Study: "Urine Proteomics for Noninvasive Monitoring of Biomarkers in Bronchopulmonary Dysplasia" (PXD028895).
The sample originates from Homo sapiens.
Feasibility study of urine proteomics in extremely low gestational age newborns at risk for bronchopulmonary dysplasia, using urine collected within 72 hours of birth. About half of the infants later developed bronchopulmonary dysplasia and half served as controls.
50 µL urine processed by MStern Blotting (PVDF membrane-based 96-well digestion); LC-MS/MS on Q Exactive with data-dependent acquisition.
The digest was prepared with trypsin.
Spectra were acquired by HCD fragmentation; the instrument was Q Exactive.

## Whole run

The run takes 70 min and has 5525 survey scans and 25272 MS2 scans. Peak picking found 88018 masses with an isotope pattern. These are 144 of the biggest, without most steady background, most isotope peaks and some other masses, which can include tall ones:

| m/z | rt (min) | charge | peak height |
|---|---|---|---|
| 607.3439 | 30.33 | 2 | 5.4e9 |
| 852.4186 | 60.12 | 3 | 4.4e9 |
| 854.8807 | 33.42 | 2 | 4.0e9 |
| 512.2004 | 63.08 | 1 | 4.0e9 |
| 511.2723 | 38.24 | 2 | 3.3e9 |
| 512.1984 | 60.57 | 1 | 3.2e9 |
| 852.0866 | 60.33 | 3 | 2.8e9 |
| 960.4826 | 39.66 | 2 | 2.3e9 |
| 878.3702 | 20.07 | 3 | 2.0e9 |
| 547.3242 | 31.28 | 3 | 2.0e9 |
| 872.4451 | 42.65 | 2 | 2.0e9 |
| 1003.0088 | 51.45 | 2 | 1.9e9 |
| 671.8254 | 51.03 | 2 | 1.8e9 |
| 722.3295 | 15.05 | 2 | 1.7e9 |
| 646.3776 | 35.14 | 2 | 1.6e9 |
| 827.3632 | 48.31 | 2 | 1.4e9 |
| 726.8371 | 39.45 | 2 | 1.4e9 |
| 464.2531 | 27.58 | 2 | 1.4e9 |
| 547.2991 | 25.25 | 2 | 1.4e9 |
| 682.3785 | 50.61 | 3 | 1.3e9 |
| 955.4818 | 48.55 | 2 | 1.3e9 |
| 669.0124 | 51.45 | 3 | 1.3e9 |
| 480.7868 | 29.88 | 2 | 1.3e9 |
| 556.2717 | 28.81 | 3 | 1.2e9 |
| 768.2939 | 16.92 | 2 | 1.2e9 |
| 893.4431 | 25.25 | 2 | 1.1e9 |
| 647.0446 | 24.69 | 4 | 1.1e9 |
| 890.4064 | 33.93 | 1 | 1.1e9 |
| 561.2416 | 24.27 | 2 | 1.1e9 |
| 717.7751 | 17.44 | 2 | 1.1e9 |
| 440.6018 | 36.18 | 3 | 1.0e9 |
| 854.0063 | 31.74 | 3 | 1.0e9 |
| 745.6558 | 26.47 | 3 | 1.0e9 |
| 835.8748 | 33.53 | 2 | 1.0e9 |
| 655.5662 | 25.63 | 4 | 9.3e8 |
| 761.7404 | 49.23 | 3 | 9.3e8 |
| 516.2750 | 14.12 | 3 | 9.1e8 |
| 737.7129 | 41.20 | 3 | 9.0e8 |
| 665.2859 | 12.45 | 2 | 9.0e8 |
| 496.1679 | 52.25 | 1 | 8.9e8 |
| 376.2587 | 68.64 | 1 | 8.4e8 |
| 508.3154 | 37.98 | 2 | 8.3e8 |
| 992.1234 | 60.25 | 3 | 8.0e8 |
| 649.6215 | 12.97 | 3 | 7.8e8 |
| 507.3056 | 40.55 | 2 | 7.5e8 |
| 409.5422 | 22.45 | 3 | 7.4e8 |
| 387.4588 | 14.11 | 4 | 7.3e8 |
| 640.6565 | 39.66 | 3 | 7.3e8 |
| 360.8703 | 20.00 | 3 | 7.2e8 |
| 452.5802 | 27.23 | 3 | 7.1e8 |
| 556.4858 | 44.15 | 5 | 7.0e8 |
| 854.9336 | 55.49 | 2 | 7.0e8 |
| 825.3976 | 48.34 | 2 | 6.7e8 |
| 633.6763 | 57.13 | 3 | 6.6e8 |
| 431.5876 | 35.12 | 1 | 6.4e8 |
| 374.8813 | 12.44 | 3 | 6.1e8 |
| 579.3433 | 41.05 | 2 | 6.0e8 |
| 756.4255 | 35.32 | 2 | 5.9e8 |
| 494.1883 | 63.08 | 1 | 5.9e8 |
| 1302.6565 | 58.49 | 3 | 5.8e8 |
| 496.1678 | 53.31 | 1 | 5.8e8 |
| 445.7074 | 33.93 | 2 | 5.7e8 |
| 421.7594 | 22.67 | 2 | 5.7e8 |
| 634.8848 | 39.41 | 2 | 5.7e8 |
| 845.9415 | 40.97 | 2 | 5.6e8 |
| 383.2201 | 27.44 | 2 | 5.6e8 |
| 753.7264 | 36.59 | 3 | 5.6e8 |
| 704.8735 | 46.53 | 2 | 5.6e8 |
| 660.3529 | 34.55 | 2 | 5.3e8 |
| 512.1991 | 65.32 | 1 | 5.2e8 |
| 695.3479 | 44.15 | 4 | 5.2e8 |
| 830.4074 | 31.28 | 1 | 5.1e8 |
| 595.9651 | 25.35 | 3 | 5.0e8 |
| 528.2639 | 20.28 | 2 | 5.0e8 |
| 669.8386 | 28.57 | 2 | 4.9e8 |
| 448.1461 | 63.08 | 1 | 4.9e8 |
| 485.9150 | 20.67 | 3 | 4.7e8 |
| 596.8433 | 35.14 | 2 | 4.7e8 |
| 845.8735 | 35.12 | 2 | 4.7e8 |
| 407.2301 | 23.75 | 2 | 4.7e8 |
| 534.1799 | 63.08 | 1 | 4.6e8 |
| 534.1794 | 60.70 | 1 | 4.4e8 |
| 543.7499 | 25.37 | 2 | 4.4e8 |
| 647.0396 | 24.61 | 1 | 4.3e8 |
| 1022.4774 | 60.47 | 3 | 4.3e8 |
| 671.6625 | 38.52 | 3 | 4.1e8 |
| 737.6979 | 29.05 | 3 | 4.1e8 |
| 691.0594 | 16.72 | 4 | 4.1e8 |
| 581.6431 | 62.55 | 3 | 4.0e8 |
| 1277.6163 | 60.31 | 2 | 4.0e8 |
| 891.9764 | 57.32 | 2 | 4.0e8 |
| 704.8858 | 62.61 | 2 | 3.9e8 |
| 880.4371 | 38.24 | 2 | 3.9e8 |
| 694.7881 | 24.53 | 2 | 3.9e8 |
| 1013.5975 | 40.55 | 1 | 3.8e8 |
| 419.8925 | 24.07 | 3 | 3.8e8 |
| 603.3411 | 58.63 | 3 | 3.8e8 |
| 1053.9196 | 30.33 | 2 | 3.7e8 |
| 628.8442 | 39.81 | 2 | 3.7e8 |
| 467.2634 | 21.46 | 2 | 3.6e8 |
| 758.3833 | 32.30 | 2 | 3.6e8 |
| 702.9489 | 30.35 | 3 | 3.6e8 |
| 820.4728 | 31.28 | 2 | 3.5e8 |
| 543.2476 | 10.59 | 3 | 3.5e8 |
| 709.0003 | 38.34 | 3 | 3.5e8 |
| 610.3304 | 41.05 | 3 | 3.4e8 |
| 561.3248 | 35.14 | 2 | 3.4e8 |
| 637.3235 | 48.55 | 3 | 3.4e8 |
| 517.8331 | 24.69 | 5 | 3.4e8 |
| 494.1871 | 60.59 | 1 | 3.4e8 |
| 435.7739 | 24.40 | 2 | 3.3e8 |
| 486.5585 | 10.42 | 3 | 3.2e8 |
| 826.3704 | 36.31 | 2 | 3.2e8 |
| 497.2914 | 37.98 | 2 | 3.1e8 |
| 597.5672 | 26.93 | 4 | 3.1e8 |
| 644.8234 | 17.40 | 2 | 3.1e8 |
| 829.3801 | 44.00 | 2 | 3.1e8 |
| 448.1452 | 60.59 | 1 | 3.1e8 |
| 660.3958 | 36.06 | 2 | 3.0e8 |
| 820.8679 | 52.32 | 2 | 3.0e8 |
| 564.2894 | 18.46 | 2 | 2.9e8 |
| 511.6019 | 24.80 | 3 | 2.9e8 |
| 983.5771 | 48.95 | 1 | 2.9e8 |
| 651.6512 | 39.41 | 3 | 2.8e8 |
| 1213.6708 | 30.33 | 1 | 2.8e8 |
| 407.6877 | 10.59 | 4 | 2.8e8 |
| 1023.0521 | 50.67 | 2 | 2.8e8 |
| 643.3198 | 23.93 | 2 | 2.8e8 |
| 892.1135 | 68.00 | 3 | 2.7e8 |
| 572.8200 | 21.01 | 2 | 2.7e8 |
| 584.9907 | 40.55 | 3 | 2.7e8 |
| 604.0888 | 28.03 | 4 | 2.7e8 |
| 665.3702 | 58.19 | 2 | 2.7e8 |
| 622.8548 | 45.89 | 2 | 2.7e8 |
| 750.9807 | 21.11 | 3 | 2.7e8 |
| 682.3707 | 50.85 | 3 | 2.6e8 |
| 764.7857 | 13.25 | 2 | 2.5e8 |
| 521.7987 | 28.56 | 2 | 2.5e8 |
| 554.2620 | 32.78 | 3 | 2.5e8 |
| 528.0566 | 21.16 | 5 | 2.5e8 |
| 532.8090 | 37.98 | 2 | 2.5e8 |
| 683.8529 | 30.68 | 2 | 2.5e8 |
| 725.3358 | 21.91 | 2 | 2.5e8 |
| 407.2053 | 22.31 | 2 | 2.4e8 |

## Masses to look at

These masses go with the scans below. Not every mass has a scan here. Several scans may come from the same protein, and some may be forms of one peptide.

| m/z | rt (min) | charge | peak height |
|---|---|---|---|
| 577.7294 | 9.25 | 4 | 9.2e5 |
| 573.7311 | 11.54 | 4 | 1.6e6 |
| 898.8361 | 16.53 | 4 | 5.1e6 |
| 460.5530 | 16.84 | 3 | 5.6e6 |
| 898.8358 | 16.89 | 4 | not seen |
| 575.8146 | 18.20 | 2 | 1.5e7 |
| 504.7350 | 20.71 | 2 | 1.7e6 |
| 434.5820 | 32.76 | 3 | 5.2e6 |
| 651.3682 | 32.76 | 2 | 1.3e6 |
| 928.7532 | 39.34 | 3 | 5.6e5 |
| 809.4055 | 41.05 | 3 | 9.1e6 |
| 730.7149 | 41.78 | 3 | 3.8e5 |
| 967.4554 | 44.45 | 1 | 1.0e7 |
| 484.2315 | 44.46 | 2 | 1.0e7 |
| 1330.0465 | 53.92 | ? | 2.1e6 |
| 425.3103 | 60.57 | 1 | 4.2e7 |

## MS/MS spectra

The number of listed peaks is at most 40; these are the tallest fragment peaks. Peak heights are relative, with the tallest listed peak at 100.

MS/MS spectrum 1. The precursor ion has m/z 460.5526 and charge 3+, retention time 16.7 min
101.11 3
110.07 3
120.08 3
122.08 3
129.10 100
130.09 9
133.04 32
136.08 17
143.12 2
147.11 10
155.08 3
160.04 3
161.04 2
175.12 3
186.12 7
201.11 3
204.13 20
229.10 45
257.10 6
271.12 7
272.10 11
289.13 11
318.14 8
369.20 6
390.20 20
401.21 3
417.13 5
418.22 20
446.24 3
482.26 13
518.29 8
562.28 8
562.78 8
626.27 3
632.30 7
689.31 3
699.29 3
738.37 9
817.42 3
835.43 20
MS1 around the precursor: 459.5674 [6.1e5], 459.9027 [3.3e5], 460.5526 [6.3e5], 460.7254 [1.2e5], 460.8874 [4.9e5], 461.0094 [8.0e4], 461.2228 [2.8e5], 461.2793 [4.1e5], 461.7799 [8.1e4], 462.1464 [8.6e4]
ID: C[+39.9949]LC[+57.0215]KPGYKGEGK
Conf.: fair, 75%
Runners-up: another sequence or form [speculative, 25%]
Fragment annotation:
- 101.11: K immonium
- 129.10: y1-H2O
- 130.09: y1-NH3
- 133.04: C(cam) immonium
- 136.08: Y immonium
- 147.11: y1
- 155.08: internal PG
- 186.12: y2-H2O
- 204.13: y2
- 229.10: a2
- 257.10: b2
- 289.13: internal C[+57.0215]K
- 318.14: internal PGY
- 390.20: y4
- 417.13: b3
- 418.22: y8++
- 446.24: internal KPGY
- 482.26: y9++
- 518.29: y5
- 562.28: y10++
- 562.78: y10++ isotope
- 632.30: internal PGYKGE
- 699.29: b6
- 738.37: y7
- 817.42: y8-H2O
- 835.43: y8

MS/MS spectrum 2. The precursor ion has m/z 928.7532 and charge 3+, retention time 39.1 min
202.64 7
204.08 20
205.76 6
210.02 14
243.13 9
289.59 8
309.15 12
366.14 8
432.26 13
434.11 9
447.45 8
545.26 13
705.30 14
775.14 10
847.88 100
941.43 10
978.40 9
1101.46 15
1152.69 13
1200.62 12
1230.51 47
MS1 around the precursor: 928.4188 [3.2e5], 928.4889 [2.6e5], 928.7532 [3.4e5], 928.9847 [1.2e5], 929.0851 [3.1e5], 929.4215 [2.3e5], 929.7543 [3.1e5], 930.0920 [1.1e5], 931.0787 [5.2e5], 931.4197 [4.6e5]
ID: ALDPAGNESAYPPNGVEC[+57.0215]YSC[+57.0215]VGLSR picked at isotope +1
Conf.: tentative, 60%
Runners-up: another sequence or form [tentative, 40%]
Fragment annotation:
- 432.26: y4
- 847.88: y15++
- 1101.46: y9
- 1230.51: y10

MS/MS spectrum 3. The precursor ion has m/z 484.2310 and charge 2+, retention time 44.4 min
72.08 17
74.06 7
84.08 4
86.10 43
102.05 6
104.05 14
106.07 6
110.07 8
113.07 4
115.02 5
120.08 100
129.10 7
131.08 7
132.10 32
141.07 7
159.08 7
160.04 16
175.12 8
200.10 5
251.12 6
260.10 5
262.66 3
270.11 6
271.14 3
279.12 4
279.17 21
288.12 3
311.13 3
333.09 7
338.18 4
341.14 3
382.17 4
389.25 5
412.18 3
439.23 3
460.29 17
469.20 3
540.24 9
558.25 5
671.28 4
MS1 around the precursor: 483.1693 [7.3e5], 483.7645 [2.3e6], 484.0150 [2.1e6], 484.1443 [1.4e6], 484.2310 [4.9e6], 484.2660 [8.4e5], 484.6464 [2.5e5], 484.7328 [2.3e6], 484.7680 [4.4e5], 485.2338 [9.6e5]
ID: GTEAAGAMFL
Conf.: firm, 99%
Fragment annotation:
- 74.06: T immonium
- 86.10: L/I immonium
- 102.05: E immonium
- 104.05: M immonium
- 120.08: F immonium
- 131.08: a2
- 132.10: y1
- 141.07: b2-H2O
- 159.08: b2
- 200.10: internal AAG
- 260.10: internal GAM
- 270.11: b3-H2O
- 271.14: internal AAGA
- 279.17: y2
- 288.12: b3
- 341.14: b4-H2O
- 412.18: b5-H2O
- 469.20: b6-H2O
- 540.24: b7-H2O
- 558.25: b7
- 671.28: b8-H2O

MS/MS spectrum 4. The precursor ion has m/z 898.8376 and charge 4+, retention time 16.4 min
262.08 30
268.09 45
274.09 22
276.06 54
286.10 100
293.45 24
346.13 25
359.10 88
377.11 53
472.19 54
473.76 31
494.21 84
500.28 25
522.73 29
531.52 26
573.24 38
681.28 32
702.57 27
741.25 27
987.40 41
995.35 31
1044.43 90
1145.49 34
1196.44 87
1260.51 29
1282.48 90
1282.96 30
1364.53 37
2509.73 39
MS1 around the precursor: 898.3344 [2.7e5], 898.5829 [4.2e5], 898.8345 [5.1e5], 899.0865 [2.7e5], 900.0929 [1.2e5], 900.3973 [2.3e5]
ID: DC[+57.0215]TLTC[+57.0215]NYGNGGC[+57.0215]QHSC[+57.0215]EDTDTGPTC[+57.0215]GC[+57.0215]HQK picked at isotope +2
Conf.: fair, 70%
Runners-up: DC[+57.0215]TLTC[+57.0215]NYGN[+0.9840]GGC[+57.0215]QHSC[+57.0215]EDTDTGPTC[+57.0215]GC[+57.0215]HQK picked at isotope +1 [speculative, 20%]
Fragment annotation (first sequence):
- 262.08: internal C[+57.0215]T
- 276.06: b2
- 359.10: b3-H2O
- 377.11: b3
- 472.19: b4-H2O
- 494.21: y8++
- 522.73: y9++
- 573.24: y10++
- 681.28: y12++
- 987.40: y8
- 1044.43: y9
- 1145.49: y10
- 1196.44: y21++
- 1260.51: y11

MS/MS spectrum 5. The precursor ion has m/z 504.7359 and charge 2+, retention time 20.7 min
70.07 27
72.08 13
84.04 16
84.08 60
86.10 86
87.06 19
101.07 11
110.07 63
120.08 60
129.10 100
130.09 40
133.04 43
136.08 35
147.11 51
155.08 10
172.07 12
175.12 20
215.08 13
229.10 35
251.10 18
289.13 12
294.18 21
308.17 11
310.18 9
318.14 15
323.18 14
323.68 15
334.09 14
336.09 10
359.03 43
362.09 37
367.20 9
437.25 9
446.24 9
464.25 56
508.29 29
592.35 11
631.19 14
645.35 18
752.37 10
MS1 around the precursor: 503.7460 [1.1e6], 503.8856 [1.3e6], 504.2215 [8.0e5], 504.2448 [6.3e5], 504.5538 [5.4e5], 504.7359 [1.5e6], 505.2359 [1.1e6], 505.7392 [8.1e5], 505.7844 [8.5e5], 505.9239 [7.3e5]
ID: C[+39.9949]LC[+57.0215]KPGYK
Conf.: fair, 75%
Runners-up: another sequence or form [speculative, 25%]
Fragment annotation:
- 70.07: P immonium
- 84.08: K-NH3 immonium
- 86.10: L/I immonium
- 129.10: y1-H2O
- 130.09: y1-NH3
- 133.04: C(cam) immonium
- 136.08: Y immonium
- 147.11: y1
- 229.10: a2
- 310.18: y2
- 318.14: internal PGY
- 367.20: y3
- 446.24: y4-H2O
- 464.25: y4
- 752.37: y6

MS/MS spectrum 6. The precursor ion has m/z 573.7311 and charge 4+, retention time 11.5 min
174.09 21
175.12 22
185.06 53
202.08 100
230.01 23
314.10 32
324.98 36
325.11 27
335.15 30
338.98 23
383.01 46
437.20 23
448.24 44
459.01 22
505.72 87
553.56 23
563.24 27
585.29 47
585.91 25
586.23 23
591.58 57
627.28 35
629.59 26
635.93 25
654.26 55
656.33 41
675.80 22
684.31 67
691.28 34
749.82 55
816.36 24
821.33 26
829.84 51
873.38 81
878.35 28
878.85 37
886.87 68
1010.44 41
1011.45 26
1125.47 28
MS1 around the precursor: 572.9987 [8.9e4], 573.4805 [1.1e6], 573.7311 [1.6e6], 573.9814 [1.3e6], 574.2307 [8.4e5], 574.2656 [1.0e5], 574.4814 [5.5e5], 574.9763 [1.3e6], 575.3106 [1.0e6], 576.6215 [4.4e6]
ID: SNEGMNC[+57.0215]MNKDHGC[+57.0215]AHIC[+57.0215]R picked at isotope +1
Conf.: firm, 99%
Fragment annotation:
- 174.09: a2
- 175.12: y1
- 185.06: b2-NH3
- 202.08: b2
- 314.10: b3-NH3
- 335.15: y2
- 437.20: y7++
- 448.24: y3
- 505.72: y8++
- 553.56: y13+++
- 563.24: y9++
- 585.29: y4
- 591.58: y14+++
- 627.28: y10++
- 654.26: y16+++
- 656.33: y5
- 675.80: y11-NH3++
- 684.31: y11++
- 749.82: y12++
- 816.36: y6
- 821.33: y13-NH3++
- 829.84: y13++
- 873.38: y7
- 878.35: y14-NH3++
- 878.85: y14-NH3++ isotope
- 886.87: y14++
- 1010.44: y8
- 1125.47: y9

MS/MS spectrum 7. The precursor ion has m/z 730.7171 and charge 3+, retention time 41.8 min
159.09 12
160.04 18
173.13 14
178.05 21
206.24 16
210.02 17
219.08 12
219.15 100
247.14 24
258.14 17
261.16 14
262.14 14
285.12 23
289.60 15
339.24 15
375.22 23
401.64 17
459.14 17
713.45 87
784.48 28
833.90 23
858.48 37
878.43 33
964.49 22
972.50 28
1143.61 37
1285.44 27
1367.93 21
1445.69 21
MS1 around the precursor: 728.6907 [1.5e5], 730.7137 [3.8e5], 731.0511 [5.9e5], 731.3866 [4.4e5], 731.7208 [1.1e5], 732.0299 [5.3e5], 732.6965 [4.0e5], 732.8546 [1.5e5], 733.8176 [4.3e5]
ID: VFSNGADLSGVTEEAPLKLS[+27.9949]K
Conf.: tentative, 40%
Runners-up: another sequence or form [tentative, 60%]
Fragment annotation:
- 219.15: a2
- 247.14: b2
- 258.14: internal LSG
- 262.14: y2
- 339.24: internal PLK
- 375.22: y3
- 713.45: y6
- 784.48: y7
- 972.50: y19++
- 1143.61: y10

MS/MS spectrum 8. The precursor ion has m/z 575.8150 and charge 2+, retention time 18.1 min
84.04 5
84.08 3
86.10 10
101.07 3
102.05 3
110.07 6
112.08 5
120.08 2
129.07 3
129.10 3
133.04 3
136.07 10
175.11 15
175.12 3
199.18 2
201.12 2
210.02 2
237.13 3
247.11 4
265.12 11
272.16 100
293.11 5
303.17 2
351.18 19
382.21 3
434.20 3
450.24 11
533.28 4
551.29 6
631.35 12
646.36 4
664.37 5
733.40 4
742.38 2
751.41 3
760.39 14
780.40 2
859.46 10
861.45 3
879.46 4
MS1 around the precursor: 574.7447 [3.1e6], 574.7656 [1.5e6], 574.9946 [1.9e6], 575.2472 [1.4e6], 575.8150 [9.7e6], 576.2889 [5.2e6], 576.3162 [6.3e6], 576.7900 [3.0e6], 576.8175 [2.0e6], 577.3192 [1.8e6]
ID: AISQSGTALFR
Conf.: good, 90%
Fragment annotation:
- 84.04: Q-NH3 immonium
- 86.10: L/I immonium
- 101.07: Q immonium
- 120.08: F immonium
- 175.12: y1
- 201.12: internal IS
- 272.16: b3
- 382.21: b4-H2O
- 646.36: y6-H2O
- 664.37: y6
- 733.40: y7-H2O
- 751.41: y7
- 861.45: y8-H2O
- 879.46: y8

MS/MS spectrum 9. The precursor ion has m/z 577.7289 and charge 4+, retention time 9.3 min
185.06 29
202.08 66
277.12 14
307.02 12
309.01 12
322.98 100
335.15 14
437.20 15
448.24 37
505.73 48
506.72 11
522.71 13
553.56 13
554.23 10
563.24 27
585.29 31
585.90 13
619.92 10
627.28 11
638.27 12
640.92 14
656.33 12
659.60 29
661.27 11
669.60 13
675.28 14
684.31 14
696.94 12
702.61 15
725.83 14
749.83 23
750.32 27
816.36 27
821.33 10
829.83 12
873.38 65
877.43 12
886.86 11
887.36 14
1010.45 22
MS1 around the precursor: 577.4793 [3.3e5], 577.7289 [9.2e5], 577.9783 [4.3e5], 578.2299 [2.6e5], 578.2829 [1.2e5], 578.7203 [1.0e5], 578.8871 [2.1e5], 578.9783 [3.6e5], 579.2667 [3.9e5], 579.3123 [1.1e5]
ID: SNEGM[+15.9949]NC[+57.0215]MNKDHGC[+57.0215]AHIC[+57.0215]R picked at isotope +1
Conf.: firm, 98%
Fragment annotation:
- 185.06: b2-NH3
- 202.08: b2
- 335.15: y2
- 437.20: y7++
- 448.24: y3
- 505.73: y8++
- 553.56: y13+++
- 554.23: y9-H2O++
- 563.24: y9++
- 585.29: y4
- 656.33: y5
- 659.60: y16+++
- 684.31: y11++
- 702.61: y17+++
- 749.83: y12++
- 816.36: y6
- 821.33: y13-NH3++
- 829.83: y13++
- 873.38: y7
- 886.86: y14++
- 887.36: y14++ isotope
- 1010.45: y8

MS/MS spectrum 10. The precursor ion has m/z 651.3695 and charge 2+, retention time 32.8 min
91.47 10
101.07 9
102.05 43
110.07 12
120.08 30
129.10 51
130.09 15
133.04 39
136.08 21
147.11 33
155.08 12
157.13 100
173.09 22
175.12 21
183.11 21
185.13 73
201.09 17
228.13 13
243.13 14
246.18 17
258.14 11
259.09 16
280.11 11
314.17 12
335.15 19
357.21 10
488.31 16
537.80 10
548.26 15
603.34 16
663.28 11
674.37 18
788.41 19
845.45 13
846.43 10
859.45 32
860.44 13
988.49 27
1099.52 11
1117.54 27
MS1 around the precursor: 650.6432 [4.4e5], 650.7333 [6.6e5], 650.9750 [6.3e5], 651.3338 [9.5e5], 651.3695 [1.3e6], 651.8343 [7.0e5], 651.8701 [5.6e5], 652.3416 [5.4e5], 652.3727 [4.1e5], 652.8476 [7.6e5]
ID: LNTKLDDILEK
Conf.: good, 90%
Fragment annotation:
- 102.05: E immonium
- 129.10: y1-H2O
- 130.09: y1-NH3
- 147.11: y1
- 228.13: b2
- 258.14: y2-H2O
- 537.80: y9++
- 845.45: y7

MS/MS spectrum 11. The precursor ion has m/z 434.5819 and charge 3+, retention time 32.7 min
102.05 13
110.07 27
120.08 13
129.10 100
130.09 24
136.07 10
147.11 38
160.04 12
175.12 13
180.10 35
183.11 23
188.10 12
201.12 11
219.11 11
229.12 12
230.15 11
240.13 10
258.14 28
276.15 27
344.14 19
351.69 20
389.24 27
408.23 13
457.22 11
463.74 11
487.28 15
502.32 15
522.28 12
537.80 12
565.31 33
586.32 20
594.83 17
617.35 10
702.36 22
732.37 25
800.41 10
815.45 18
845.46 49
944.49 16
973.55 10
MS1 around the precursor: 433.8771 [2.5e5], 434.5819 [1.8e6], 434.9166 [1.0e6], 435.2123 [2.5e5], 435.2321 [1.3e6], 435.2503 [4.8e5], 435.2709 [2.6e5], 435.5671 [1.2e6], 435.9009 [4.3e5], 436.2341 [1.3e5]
The same neutral mass as scan 10, in a different charge state and at about the same time. Shared peaks include scan 10's y1, y7 and y9++.
ID: LNTKLDDILEK
Conf.: firm, 99%
Fragment annotation:
- 102.05: E immonium
- 129.10: y1-H2O
- 130.09: y1-NH3
- 147.11: y1
- 201.12: internal LD-CO
- 229.12: internal LD
- 230.15: internal TK
- 258.14: y2-H2O
- 276.15: y2
- 344.14: internal LDD
- 389.24: y3
- 487.28: y8++
- 502.32: y4
- 537.80: y9++
- 594.83: y10++
- 617.35: y5
- 732.37: y6
- 800.41: b7
- 845.46: y7
- 973.55: y8
Likely interfering peptide: LM[+15.9949]VELHNLYR, 3+, precursor 435.23. Ions: y1 175.12, y4 565.31, y5 702.36, y6 815.45, y7 944.49

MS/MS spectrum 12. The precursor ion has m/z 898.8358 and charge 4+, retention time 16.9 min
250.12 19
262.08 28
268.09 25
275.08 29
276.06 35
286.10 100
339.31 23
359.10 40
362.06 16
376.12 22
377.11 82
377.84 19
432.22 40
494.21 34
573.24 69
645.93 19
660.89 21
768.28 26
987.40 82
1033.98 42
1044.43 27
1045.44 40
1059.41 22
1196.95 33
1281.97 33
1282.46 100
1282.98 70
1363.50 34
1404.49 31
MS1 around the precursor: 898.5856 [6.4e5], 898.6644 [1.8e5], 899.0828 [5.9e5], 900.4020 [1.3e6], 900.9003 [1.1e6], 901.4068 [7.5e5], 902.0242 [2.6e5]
ID: DC[+57.0215]TLTC[+57.0215]NYGNGGC[+57.0215]QHSC[+57.0215]EDTDTGPTC[+57.0215]GC[+57.0215]HQK picked at isotope +2
Conf.: fair, 80%
Runners-up: DC[+57.0215]TLTC[+57.0215]NYGN[+0.9840]GGC[+57.0215]QHSC[+57.0215]EDTDTGPTC[+57.0215]GC[+57.0215]HQK picked at isotope +1 [speculative, 5%]; another sequence or form [speculative, 15%]
Fragment annotation (first sequence):
- 275.08: internal GGC[+57.0215]
- 276.06: b2
- 359.10: b3-H2O
- 376.12: internal TC[+57.0215]N
- 377.11: b3
- 494.21: y8++
- 573.24: y10++
- 987.40: y8
- 1044.43: y9
- 1059.41: y18++
- 1281.97: y23++
- 1282.46: y23++ isotope
- 1363.50: y24++

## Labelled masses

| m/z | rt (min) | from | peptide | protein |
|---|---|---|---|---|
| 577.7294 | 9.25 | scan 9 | SNEGM[+15.9949]NC[+57.0215]MNKDHGC[+57.0215]AHIC[+57.0215]R picked at isotope +1 | SCUBE1 |
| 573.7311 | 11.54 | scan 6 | SNEGMNC[+57.0215]MNKDHGC[+57.0215]AHIC[+57.0215]R picked at isotope +1 | SCUBE1 |
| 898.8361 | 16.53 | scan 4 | DC[+57.0215]TLTC[+57.0215]NYGNGGC[+57.0215]QHSC[+57.0215]EDTDTGPTC[+57.0215]GC[+57.0215]HQK picked at isotope +2 (uncertain) | SCUBE1 |
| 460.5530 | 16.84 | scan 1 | C[+39.9949]LC[+57.0215]KPGYKGEGK (uncertain) | SCUBE1, if the peptide is right |
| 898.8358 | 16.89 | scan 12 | DC[+57.0215]TLTC[+57.0215]NYGNGGC[+57.0215]QHSC[+57.0215]EDTDTGPTC[+57.0215]GC[+57.0215]HQK picked at isotope +2 (uncertain) | SCUBE1 |
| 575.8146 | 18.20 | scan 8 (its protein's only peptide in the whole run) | AISQSGTALFR | CES4A (rests on one peptide) |
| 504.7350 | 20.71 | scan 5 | C[+39.9949]LC[+57.0215]KPGYK (uncertain) | SCUBE1, if the peptide is right |
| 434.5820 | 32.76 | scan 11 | LNTKLDDILEK | MATN3 |
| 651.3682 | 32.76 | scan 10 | LNTKLDDILEK | MATN3 |
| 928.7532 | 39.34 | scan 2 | ALDPAGNESAYPPNGVEC[+57.0215]YSC[+57.0215]VGLSR picked at isotope +1 (uncertain) | LYPD3, if the peptide is right |
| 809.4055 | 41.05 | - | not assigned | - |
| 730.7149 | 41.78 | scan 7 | VFSNGADLSGVTEEAPLKLS[+27.9949]K (only a guess) | SERPINA1, if the peptide is right |
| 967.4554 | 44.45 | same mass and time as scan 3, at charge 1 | GTEAAGAMFL | SERPINA1 |
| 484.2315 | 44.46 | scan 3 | GTEAAGAMFL | SERPINA1 |
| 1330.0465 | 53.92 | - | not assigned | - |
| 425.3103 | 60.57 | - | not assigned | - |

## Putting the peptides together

- Scans 4, 6, 9 and 12: 2 peptides of Signal peptide, CUB and EGF-like domain-containing protein 1 (SCUBE1, Q8IWY4). These scans cover residues 160-178 and 201-231 of its 988 residues. Scans 1 and 5 may belong here too.